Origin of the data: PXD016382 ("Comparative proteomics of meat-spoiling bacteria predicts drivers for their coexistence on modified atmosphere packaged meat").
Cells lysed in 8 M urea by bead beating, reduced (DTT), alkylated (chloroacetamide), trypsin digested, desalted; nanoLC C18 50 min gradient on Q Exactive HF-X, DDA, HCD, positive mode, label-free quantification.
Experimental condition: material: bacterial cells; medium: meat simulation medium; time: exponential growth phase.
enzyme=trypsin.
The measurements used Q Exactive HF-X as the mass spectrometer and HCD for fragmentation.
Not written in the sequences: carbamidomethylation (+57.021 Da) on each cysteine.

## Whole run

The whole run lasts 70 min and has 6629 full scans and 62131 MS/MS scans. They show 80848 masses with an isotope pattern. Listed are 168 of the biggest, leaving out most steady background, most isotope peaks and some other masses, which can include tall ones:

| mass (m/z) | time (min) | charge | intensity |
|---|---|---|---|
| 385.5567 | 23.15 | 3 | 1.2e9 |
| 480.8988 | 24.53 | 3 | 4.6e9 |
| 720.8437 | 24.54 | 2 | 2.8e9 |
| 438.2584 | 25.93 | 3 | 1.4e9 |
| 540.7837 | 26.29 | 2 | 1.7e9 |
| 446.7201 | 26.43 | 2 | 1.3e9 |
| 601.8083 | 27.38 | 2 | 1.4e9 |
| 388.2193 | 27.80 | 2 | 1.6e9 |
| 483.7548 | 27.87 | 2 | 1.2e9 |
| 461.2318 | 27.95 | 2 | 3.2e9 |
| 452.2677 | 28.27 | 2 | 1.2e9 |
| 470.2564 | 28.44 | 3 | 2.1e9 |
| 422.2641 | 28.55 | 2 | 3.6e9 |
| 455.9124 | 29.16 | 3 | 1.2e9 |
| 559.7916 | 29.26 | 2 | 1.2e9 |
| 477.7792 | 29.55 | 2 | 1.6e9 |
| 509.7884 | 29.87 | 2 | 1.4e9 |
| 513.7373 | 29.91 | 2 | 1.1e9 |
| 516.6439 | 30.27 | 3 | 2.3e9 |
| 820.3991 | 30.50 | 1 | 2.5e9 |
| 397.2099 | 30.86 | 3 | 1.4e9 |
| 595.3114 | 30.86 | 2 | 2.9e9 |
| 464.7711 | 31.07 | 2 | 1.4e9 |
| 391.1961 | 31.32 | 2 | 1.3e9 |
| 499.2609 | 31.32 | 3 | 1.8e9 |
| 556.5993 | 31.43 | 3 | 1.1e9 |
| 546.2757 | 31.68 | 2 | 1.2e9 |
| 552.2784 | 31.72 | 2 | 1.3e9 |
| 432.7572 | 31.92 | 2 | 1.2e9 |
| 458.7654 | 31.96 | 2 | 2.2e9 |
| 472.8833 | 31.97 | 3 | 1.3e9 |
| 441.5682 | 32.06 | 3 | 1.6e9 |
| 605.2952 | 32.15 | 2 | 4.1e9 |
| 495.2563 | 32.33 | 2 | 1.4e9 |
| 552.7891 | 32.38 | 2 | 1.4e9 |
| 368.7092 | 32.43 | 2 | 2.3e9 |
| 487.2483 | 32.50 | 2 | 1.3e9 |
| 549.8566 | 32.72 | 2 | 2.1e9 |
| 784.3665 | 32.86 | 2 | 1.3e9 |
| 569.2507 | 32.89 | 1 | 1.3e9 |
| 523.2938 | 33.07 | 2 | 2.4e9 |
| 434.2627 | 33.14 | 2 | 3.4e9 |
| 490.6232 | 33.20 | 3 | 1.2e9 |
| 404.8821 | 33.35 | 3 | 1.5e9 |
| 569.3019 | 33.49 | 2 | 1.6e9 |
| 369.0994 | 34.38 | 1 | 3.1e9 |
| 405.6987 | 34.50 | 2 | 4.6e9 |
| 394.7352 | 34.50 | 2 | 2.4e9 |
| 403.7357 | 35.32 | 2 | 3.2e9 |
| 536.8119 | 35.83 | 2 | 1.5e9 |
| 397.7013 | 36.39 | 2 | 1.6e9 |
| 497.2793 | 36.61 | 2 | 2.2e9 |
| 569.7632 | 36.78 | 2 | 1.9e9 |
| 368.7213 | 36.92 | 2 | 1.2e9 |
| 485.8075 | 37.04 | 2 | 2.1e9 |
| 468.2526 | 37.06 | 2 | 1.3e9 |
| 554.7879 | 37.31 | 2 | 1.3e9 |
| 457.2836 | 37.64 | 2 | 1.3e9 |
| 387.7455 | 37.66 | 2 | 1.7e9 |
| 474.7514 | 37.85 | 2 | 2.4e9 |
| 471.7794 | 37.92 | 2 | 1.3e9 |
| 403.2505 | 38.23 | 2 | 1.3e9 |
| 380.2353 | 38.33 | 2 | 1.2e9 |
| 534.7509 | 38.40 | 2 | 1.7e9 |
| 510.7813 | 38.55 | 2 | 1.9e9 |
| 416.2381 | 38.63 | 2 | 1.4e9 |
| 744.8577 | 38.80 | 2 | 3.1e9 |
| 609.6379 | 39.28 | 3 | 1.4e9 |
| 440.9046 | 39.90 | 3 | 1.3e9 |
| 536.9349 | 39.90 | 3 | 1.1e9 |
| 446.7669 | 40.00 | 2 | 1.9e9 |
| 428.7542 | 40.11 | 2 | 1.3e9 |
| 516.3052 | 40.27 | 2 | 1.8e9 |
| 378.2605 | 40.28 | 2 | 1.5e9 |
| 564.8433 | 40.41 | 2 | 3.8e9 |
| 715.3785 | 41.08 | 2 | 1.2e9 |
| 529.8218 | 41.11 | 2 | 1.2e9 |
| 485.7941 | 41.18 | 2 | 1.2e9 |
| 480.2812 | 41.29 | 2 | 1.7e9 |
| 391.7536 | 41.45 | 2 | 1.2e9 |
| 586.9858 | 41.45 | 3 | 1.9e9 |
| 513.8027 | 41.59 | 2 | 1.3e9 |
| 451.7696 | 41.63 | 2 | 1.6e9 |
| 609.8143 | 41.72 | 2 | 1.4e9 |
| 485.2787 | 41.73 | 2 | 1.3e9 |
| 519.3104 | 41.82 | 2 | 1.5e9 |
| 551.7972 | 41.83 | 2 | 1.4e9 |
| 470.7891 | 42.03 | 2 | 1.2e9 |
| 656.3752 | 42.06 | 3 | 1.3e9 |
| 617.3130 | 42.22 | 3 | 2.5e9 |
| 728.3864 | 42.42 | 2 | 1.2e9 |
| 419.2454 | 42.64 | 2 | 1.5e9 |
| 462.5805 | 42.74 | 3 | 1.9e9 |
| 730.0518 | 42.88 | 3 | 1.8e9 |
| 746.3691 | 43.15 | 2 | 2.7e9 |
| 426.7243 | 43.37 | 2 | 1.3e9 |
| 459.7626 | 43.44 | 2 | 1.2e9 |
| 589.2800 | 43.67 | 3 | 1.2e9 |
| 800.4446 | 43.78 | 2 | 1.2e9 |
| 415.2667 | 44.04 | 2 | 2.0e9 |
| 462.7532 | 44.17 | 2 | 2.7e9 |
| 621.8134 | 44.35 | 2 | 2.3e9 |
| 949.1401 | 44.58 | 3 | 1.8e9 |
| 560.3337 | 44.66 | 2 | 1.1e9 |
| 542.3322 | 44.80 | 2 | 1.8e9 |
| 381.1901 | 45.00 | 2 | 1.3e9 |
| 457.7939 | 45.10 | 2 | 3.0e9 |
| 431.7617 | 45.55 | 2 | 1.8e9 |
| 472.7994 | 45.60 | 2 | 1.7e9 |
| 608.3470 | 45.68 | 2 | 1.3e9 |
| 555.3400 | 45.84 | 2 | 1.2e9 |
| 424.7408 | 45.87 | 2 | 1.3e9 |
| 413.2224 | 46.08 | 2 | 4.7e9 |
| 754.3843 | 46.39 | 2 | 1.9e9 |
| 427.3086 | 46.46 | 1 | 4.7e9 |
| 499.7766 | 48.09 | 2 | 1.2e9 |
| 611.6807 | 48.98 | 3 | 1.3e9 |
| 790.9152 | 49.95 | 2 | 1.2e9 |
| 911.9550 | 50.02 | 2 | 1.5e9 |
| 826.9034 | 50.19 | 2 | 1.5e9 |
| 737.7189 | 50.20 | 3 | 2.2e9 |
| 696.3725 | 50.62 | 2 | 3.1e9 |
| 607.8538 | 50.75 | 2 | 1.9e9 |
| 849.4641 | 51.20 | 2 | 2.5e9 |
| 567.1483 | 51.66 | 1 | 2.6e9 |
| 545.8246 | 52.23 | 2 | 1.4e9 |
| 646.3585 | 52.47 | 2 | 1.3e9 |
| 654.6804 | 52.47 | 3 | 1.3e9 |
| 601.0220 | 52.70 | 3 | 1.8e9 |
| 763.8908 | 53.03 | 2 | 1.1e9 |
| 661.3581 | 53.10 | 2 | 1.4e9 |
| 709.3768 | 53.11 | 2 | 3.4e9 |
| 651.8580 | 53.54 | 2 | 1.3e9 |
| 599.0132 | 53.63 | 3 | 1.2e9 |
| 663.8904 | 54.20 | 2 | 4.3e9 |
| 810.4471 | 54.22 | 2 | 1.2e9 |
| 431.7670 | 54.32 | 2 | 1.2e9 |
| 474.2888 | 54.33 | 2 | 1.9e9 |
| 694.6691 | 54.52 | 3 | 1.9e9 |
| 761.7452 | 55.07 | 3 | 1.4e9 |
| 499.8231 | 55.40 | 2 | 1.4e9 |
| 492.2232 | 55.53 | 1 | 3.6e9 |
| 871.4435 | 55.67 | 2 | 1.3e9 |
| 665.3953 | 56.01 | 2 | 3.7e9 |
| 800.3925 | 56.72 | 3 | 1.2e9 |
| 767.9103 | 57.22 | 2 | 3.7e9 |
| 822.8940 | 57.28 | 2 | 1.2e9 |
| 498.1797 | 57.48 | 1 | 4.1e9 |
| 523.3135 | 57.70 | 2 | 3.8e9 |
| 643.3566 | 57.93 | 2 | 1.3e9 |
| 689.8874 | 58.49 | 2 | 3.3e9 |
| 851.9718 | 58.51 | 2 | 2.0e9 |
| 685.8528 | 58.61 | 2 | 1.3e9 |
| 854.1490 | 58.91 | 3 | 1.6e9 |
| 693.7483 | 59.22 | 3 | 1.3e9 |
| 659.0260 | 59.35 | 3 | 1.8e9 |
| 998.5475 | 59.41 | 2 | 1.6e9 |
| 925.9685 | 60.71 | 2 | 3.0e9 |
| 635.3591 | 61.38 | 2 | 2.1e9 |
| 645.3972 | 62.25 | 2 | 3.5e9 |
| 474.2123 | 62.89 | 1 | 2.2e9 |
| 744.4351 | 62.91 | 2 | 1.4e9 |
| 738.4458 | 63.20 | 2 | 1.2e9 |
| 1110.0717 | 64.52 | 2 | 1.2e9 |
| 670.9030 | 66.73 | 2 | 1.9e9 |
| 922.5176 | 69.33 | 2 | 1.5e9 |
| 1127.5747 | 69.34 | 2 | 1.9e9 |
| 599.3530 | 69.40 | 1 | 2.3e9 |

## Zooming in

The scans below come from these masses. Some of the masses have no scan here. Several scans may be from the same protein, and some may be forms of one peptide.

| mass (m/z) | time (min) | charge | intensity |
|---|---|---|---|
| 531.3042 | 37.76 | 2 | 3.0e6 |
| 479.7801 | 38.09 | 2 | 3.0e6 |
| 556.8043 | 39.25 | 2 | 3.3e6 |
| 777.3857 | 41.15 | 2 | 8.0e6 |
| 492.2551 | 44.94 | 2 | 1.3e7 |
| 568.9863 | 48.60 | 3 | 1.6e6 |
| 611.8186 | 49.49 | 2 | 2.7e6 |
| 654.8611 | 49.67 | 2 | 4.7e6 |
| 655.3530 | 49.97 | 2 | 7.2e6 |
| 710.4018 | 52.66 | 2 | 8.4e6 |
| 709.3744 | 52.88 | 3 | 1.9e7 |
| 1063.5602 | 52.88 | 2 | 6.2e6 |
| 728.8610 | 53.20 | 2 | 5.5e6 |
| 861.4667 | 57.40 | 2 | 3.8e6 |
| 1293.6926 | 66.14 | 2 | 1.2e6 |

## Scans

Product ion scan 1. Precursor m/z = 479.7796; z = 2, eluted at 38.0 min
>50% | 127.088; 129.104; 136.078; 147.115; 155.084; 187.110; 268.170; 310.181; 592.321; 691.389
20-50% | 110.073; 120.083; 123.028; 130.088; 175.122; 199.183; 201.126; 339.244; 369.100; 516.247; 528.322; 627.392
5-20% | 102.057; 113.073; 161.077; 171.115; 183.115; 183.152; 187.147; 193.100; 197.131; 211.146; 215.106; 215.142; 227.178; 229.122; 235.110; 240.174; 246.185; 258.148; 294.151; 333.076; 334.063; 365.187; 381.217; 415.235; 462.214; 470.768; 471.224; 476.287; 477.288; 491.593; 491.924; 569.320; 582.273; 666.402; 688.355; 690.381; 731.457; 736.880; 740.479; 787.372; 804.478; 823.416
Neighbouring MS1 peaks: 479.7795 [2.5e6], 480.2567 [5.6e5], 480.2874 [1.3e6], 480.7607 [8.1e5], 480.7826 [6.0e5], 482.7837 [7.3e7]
Matches:
1) GPLVLNAM[Oxidation]K (confidence 99%)
Source protein: ATP-dependent RNA helicase DbpA (dbpA, A0AAW9K190)
Fragment ions: 127.088 (a2) | 129.104 (y1-H2O) | 130.088 (y1-NH3) | 147.115 (y1) | 155.084 (b2) | 240.174 (a3) | 268.170 (b3) | 294.151 (y2) | 365.187 (y3) | 415.235 (y4-CH4SO) | 528.322 (y5-CH4SO) | 592.321 (y5) | 627.392 (y6-CH4SO) | 691.389 (y6) | 740.479 (y7-CH4SO) | 804.478 (y7)

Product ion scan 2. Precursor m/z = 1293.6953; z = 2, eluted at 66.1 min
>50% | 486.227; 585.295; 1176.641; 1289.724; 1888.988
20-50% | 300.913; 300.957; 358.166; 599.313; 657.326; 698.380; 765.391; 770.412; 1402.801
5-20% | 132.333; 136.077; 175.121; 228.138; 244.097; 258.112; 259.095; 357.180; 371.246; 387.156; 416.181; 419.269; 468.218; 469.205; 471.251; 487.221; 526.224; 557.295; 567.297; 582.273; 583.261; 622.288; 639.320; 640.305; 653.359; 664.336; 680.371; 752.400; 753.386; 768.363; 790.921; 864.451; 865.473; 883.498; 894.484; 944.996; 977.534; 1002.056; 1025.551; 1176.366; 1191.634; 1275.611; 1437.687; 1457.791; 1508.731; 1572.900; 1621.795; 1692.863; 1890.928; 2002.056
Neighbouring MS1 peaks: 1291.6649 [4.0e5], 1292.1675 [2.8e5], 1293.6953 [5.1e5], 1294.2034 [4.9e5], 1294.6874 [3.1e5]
Matches:
1) VQEEVIPVALADMDVIVTSQTGSGK (confidence 99%)
Source protein: ATP-dependent RNA helicase DbpA (dbpA, A0AAW9K190)
Fragment ions: 228.138 (b2) | 357.180 (b3) | 358.166 (int(EEV)) | 387.156 (int(QEE)) | 468.218 (b4-H2O) | 469.205 (b4-NH3) | 471.251 (int(EEVI)) | 486.227 (b4) | 557.295 (a5) | 585.295 (b5) | 664.336 (y7) | 680.371 (b6-H2O) | 698.380 (b6) | 765.391 (y8) | 864.451 (y9) | 894.484 (b8) | 944.996 (y19++) | 977.534 (y10) | 1191.634 (y12) | 1437.687 (y14) | 1508.731 (y15) | 1621.795 (y16) | 1692.863 (y17) | 1888.988 (y19) | 2002.056 (y20)

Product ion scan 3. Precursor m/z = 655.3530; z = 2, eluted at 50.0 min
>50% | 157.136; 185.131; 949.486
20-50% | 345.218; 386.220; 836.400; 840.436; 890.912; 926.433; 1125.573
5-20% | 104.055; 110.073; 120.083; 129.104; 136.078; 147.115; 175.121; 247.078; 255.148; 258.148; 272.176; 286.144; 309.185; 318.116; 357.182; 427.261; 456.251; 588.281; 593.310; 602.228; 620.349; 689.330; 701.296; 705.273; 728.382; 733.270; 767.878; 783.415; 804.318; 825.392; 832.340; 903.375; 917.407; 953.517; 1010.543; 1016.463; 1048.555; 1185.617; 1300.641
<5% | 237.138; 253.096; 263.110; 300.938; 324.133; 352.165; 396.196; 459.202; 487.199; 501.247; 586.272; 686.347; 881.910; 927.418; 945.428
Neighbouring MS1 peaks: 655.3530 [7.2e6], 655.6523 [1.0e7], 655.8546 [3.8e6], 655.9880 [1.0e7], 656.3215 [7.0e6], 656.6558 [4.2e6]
Matches:
1) ALN[Deamidated]GLGYFQPTK (confidence 99%)
Source protein: ATP-dependent RNA helicase DbpA (dbpA, A0AAW9K190)
Fragment ions: 120.083 (Imm-F) | 129.104 (y1-H2O) | 136.078 (Imm-Y) | 147.115 (y1) | 157.136 (a2) | 185.131 (b2) | 286.144 (int(LN[Deamidated]G)) | 345.218 (y3) | 357.182 (b4) | 456.251 (y4-NH3) | 620.349 (y5) | 783.415 (y6) | 840.436 (y7) | 953.517 (y8) | 1010.543 (y9) | 1125.573 (y10)

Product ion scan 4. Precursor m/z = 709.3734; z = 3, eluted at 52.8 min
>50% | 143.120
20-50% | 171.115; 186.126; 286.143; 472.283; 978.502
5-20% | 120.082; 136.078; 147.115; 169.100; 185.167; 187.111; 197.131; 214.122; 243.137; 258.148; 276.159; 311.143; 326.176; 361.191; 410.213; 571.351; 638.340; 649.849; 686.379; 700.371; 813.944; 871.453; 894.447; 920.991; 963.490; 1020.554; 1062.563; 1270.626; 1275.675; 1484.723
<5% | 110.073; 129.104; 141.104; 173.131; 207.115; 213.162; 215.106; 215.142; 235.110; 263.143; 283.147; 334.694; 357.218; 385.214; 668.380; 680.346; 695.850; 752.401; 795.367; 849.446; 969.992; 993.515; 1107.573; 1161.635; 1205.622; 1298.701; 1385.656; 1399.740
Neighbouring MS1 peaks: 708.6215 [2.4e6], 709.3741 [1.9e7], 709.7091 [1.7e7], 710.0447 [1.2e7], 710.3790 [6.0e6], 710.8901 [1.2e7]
Matches:
1) GIDVDNITHVVNYDVPVEK (confidence 99%)
Source protein: ATP-dependent RNA helicase DbpA (dbpA, A0AAW9K190)
Fragment ions: 110.073 (Imm-H) | 129.104 (y1-H2O) | 136.078 (Imm-Y) | 143.120 (a2) | 147.115 (y1) | 171.115 (b2) | 186.126 (int(VN-CO)) | 187.111 (int(DV-CO)) | 197.131 (int(VP)) | 214.122 (int(VN)) | 215.106 (int(DV)) | 215.142 (int(IT)) | 258.148 (a3) | 276.159 (y2) | 286.143 (b3) | 326.176 (int(PVE)) | 357.218 (y3-H2O) | 385.214 (b4) | 472.283 (y4) | 571.351 (y5) | 649.849 (y11++) | 686.379 (y6) | 700.371 (y12++) | 813.944 (y14++) | 849.446 (y7) | 871.453 (y15++) | 920.991 (y16++) | 963.490 (y8) | 969.992 (y17-NH3++) | 978.502 (y17++) | 1062.563 (y9) | 1161.635 (y10) | 1298.701 (y11) | 1399.740 (y12)

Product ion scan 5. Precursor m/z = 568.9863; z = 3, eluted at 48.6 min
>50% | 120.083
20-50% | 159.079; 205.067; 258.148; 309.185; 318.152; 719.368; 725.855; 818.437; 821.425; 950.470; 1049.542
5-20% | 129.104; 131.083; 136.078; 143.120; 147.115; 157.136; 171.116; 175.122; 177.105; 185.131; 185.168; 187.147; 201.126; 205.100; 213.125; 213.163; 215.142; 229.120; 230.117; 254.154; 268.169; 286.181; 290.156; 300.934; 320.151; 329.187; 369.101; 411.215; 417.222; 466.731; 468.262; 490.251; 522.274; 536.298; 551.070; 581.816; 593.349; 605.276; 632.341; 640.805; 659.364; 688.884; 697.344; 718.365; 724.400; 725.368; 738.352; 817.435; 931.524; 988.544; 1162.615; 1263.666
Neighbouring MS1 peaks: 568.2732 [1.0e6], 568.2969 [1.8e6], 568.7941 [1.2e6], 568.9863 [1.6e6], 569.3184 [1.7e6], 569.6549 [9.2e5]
Matches:
1) TGVALTLVEPYEKER (confidence 99%)
Source protein: ATP-dependent RNA helicase DbpA (dbpA, A0AAW9K190)
Fragment ions: 131.083 (a2) | 136.078 (Imm-Y) | 159.079 (b2) | 175.122 (y1) | 258.148 (b3) | 268.169 (int(ALT-H2O)) | 286.181 (int(ALT)) | 329.187 (b4) | 411.215 (y6++) | 466.731 (y7-H2O++) | 581.816 (y9++) | 632.341 (y10++) | 688.884 (y11++) | 724.400 (y12++) | 821.425 (y6) | 950.470 (y7) | 1049.542 (y8) | 1162.615 (y9) | 1263.666 (y10)

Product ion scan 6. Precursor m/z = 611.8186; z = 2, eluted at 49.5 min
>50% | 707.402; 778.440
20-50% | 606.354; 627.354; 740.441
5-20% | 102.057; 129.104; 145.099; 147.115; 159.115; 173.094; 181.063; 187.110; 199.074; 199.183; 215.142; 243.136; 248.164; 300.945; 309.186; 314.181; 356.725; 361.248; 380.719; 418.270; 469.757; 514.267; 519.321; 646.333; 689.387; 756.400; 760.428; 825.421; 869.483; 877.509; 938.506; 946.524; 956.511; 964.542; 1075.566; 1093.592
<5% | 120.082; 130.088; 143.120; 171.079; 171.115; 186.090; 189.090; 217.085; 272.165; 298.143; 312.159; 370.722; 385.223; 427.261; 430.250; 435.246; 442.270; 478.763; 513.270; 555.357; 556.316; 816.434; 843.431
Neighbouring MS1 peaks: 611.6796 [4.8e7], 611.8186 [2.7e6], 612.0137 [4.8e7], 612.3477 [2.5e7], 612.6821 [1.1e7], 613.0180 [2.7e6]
Matches:
1) TASFGIPLCEK (confidence 90%)
Source protein: ATP-dependent RNA helicase DbpA (dbpA, A0AAW9K190)
Fragment ions: 120.082 (Imm-F) | 129.104 (y1-H2O) | 130.088 (y1-NH3) | 145.099 (a2) | 147.115 (y1) | 173.094 (b2) | 646.333 (y5) | 816.434 (y7)

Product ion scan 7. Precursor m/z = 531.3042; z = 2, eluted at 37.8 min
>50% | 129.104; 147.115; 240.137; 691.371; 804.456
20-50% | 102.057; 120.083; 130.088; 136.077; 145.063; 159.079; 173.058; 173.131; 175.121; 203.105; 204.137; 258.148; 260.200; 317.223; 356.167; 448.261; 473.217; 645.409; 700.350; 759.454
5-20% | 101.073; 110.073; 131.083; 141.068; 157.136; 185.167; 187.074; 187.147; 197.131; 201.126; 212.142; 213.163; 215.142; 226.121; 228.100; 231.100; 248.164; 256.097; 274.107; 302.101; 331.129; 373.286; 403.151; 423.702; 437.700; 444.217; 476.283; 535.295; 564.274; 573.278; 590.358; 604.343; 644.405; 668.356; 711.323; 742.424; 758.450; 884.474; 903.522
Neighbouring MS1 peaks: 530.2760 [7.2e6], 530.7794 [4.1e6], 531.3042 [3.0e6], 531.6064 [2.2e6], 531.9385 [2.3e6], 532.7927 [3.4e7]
Matches:
1) GTVLSQDITK (confidence 99%)
Source protein: ATP-dependent RNA helicase DbpA (dbpA, A0AAW9K190)
Fragment ions: 101.073 (Imm-Q) | 129.104 (y1-H2O) | 130.088 (y1-NH3) | 131.083 (a2) | 141.068 (b2-H2O) | 147.115 (y1) | 159.079 (b2) | 240.137 (b3-H2O) | 248.164 (y2) | 258.148 (b3) | 331.129 (int(SQD)) | 444.217 (int(LSQD)) | 476.283 (y4) | 604.343 (y5) | 691.371 (y6) | 804.456 (y7) | 903.522 (y8)
Probable second peptide in the scan: DGENGDVILK/2 at m/z 530.28, with 173.058 (b2) | 260.200 (y2) | 302.101 (b3) | 373.286 (y3) | 644.405 (y6) | 758.450 (y7)

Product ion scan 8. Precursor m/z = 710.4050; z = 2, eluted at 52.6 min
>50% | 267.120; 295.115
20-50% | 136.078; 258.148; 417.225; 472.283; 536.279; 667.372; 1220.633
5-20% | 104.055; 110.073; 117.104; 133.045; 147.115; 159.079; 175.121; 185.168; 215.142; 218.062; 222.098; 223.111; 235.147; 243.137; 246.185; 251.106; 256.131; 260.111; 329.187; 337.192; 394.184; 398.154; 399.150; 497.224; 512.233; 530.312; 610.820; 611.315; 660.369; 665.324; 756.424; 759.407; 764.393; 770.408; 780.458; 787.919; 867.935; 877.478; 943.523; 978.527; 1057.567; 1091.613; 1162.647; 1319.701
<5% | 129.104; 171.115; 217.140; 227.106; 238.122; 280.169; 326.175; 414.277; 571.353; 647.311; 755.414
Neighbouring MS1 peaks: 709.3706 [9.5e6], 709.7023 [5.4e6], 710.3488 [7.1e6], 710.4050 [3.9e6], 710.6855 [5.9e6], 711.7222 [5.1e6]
Relative to scan 5, the neutral mass is about 285.14 Da lighter. The peaks in common include scan 5's b2, b3 and b4. Shifted by that mass: scan 5's y6 to 536.279 (y4 here), y7 to 665.324 (y5 here), y8 to 764.393 (y6 here), y9 to 877.478 (y7 here), y10 to 978.527 (y8 here).
Matches:
1) TGVALTLVEPYEK (confidence 90%)
Source protein: ATP-dependent RNA helicase DbpA (dbpA, A0AAW9K190)
Fragment ions: 129.104 (y1-H2O) | 136.078 (Imm-Y) | 147.115 (y1) | 159.079 (b2) | 258.148 (b3) | 326.175 (int(VEP)) | 329.187 (b4) | 536.279 (y4) | 647.311 (y5-H2O) | 665.324 (y5) | 764.393 (y6) | 877.478 (y7) | 978.527 (y8) | 1091.613 (y9) | 1162.647 (y10)

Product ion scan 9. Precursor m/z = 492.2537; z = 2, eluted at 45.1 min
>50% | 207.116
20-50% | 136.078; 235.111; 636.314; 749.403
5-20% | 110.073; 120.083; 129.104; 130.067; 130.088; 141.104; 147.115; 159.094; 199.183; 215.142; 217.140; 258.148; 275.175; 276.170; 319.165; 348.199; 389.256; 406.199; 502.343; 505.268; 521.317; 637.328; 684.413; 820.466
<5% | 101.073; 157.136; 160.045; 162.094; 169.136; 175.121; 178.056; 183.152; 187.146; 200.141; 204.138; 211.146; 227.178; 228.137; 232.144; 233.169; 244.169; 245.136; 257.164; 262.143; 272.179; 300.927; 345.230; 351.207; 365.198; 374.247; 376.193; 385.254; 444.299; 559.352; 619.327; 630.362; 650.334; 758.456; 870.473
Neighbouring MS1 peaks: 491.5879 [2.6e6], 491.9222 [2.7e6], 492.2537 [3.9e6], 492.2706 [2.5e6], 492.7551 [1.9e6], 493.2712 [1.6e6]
Matches:
1) SFLMVSGDK (confidence 99%)
Source protein: ATP-dependent RNA helicase DbpA (dbpA, A0AAW9K190)
Fragment ions: 120.083 (Imm-F) | 129.104 (y1-H2O) | 130.088 (y1-NH3) | 147.115 (y1) | 207.116 (a2) | 217.140 (int(LM-CO)) | 235.111 (b2) | 245.136 (int(LM)) | 262.143 (y2) | 319.165 (y3) | 348.199 (b3) | 406.199 (y4) | 505.268 (y5) | 636.314 (y6) | 749.403 (y7)

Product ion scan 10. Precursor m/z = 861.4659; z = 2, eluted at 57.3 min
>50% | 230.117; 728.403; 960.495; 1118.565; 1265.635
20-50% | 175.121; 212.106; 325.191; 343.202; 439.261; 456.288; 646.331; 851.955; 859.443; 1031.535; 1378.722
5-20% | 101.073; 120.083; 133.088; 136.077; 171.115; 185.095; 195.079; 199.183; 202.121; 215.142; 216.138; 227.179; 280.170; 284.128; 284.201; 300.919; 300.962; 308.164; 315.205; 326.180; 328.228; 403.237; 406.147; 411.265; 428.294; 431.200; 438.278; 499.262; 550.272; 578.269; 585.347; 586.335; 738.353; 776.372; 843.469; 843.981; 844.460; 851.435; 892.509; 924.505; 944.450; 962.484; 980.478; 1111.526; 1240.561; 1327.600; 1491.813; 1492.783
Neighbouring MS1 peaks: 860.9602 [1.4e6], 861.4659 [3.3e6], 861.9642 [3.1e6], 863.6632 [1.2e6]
Matches:
1) QTLLFSATMPVEVER as its M+1 isotope (confidence 99%)
Source protein: ATP-dependent RNA helicase DbpA (dbpA, A0AAW9K190)
Fragment ions: 101.073 (a1) | 120.083 (Imm-F) | 175.121 (y1) | 199.183 (int(LL-CO)) | 202.121 (a2) | 212.106 (b2-H2O) | 215.142 (int(TL)) | 227.179 (int(LL)) | 230.117 (b2) | 315.205 (a3) | 325.191 (b3-H2O) | 326.180 (b3-NH3) | 328.228 (int(TLL)) | 343.202 (b3) | 403.237 (y3) | 428.294 (a4) | 438.278 (b4-H2O) | 439.261 (b4-NH3) | 456.288 (b4) | 585.347 (b5-H2O) | 586.335 (b5-NH3) | 728.403 (y6) | 844.460 (b8-H2O) | 851.955 (p-H2O++) | 859.443 (y7) | 960.495 (y8) | 1031.535 (y9) | 1118.565 (y10) | 1265.635 (y11) | 1378.722 (y12) | 1491.813 (y13)

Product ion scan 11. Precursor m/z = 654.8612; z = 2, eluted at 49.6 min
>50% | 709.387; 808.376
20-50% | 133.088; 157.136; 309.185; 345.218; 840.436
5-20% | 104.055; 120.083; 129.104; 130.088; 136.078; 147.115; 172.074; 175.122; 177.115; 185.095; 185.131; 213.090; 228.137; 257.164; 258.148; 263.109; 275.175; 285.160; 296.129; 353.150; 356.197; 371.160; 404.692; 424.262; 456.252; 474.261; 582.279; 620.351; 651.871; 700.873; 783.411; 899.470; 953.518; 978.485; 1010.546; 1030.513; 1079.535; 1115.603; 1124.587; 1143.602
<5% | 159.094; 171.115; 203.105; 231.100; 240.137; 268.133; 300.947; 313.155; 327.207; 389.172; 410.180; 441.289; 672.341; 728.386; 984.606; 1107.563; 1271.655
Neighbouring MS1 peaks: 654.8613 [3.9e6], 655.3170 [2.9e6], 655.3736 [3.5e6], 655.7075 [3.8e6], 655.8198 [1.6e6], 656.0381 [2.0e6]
Relative to scan 3, this peptide measures about 0.98 Da lighter. Shared peaks include scan 3's b2, y1, y3, y5, y6, y7, y8 and y9. Moved by the same mass: that scan's b4 to 356.197, y10 to 1124.587.
Matches:
1) ALNGLGYFQPTK (confidence 99%)
Source protein: ATP-dependent RNA helicase DbpA (dbpA, A0AAW9K190)
Fragment ions: 120.083 (Imm-F) | 129.104 (y1-H2O) | 130.088 (y1-NH3) | 136.078 (Imm-Y) | 147.115 (y1) | 157.136 (a2) | 185.131 (b2) | 228.137 (int(GLG)) | 285.160 (int(LNG)) | 327.207 (y3-H2O) | 345.218 (y3) | 356.197 (b4) | 456.252 (y4-NH3) | 620.351 (y5) | 672.341 (b7-NH3) | 783.411 (y6) | 840.436 (y7) | 953.518 (y8) | 1010.546 (y9) | 1107.563 (y10-NH3) | 1124.587 (y10)
Probable second peptide in the scan: ETTGLPEEFMR/2 at m/z 655.32, with 175.122 (y1) | 231.100 (b2) | 389.172 (b4) | 582.279 (y4) | 808.376 (y6) | 978.485 (y8) | 1079.535 (y9)

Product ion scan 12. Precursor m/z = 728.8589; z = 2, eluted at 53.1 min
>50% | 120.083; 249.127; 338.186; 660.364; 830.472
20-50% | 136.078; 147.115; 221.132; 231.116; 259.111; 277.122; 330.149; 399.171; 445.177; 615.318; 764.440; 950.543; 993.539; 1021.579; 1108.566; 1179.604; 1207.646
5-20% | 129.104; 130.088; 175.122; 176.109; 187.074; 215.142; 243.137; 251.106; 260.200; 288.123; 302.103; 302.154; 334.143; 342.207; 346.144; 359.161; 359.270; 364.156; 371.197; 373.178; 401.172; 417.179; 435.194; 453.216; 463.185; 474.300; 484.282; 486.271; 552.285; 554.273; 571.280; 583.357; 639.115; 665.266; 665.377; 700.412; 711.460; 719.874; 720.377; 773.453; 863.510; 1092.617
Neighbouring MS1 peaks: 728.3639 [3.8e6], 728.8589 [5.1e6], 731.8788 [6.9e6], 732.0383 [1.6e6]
Matches:
1) EFADYGIGEDVLK as its M+1 isotope (confidence 90%)
Source protein: ATP-dependent RNA helicase DbpA (dbpA, A0AAW9K190)
Fragment ions: 120.083 (Imm-F) | 129.104 (y1-H2O) | 130.088 (y1-NH3) | 136.078 (Imm-Y) | 147.115 (y1) | 187.074 (int(AD)) | 249.127 (a2) | 259.111 (b2-H2O) | 260.200 (y2) | 277.122 (b2) | 302.103 (int(GED)) | 330.149 (b3-H2O) | 334.143 (int(FAD)) | 359.270 (y3) | 401.172 (int(GEDV)) | 435.194 (a4) | 445.177 (b4-H2O) | 463.185 (b4) | 474.300 (y4) | 660.364 (y6) | 665.266 (b6-H2O) | 773.453 (y7) | 830.472 (y8) | 993.539 (y9) | 1108.566 (y10) | 1179.604 (y11)

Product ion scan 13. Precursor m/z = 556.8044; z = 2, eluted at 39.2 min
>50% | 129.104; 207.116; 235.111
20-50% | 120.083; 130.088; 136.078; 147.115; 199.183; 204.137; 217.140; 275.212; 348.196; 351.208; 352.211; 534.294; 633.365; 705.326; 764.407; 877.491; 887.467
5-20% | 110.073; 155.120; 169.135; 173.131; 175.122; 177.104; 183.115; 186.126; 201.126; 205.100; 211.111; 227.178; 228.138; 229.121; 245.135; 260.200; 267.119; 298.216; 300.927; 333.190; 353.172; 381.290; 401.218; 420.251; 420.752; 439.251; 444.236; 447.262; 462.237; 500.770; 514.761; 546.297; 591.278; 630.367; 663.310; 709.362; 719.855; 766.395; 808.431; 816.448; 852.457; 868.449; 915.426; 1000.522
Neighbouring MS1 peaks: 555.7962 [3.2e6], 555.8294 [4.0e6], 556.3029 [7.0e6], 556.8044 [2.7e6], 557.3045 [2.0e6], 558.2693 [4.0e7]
Matches:
1) SFLMVSGDKK as its M+1 isotope (confidence 99%)
Source protein: ATP-dependent RNA helicase DbpA (dbpA, A0AAW9K190)
Fragment ions: 120.083 (Imm-F) | 129.104 (y1-H2O) | 130.088 (y1-NH3) | 147.115 (y1) | 207.116 (a2) | 217.140 (int(LM-CO)) | 235.111 (b2) | 245.135 (int(LM)) | 275.212 (y2) | 348.196 (b3) | 439.251 (y8++) | 447.262 (y4) | 534.294 (y5) | 633.365 (y6) | 764.407 (y7) | 877.491 (y8)

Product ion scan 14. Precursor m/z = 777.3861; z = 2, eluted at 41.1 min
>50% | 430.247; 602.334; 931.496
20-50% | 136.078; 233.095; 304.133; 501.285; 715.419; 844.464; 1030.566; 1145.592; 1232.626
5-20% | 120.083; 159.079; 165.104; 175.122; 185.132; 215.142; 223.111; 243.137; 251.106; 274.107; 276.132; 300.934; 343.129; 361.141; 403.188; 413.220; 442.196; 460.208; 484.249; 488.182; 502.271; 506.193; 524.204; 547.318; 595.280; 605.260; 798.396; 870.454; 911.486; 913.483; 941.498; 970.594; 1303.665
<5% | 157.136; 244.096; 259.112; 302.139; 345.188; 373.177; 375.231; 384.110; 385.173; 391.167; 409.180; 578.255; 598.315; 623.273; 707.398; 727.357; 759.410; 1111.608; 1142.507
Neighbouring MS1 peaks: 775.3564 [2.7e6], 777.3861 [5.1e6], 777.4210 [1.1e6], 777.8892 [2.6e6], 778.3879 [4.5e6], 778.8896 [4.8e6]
Matches:
1) YSASDVSEITAPSAR (confidence 99%)
Source protein: ATP-dependent RNA helicase DbpA (dbpA, A0AAW9K190)
Fragment ions: 136.078 (Imm-Y) | 159.079 (int(SA)) | 175.122 (y1) | 215.142 (int(IT)) | 223.111 (a2) | 233.095 (b2-H2O) | 243.137 (int(EI)) | 251.106 (b2) | 274.107 (int(ASD)) | 302.139 (int(SDV)) | 304.133 (b3-H2O) | 361.141 (int(SASD)) | 373.177 (int(ASDV)) | 391.167 (b4-H2O) | 409.180 (b4) | 413.220 (y4-NH3) | 430.247 (y4) | 501.285 (y5) | 506.193 (b5-H2O) | 524.204 (b5) | 595.280 (a6) | 602.334 (y6) | 605.260 (b6-H2O) | 623.273 (b6) | 715.419 (y7) | 844.464 (y8) | 913.483 (y9-H2O) | 931.496 (y9) | 1030.566 (y10) | 1145.592 (y11) | 1232.626 (y12) | 1303.665 (y13)

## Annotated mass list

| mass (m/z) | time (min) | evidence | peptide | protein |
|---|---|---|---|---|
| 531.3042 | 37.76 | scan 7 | GTVLSQDITK | dbpA |
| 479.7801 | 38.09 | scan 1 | GPLVLNAM[Oxidation]K | dbpA |
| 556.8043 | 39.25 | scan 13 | SFLMVSGDKK as its M+1 isotope | dbpA |
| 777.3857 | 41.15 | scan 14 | YSASDVSEITAPSAR | dbpA |
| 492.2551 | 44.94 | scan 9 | SFLMVSGDK | dbpA |
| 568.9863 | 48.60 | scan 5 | TGVALTLVEPYEKER | dbpA |
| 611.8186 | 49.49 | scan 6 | TASFGIPLCEK | dbpA |
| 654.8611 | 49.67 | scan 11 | ALNGLGYFQPTK | dbpA |
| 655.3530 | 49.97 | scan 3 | ALN[Deamidated]GLGYFQPTK | dbpA |
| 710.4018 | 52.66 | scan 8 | TGVALTLVEPYEK | dbpA |
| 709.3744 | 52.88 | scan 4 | GIDVDNITHVVNYDVPVEK | dbpA |
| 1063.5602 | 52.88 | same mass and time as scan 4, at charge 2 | GIDVDNITHVVNYDVPVEK | dbpA |
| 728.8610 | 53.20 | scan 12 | EFADYGIGEDVLK as its M+1 isotope | dbpA |
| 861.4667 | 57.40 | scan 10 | QTLLFSATMPVEVER as its M+1 isotope | dbpA |
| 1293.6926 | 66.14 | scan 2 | VQEEVIPVALADMDVIVTSQTGSGK | dbpA |

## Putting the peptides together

- Scans 1, 2, 3, 4, 5, 6, 7, 8, 9, 10, 11, 12, 13 and 14: 13 peptides of ATP-dependent RNA helicase DbpA (dbpA, A0AAW9K190). These scans cover residues 5-65, 179-193, 221-230, 306-324, 340-354, 361-375, 399-408 and 458-466 of its 483 residues.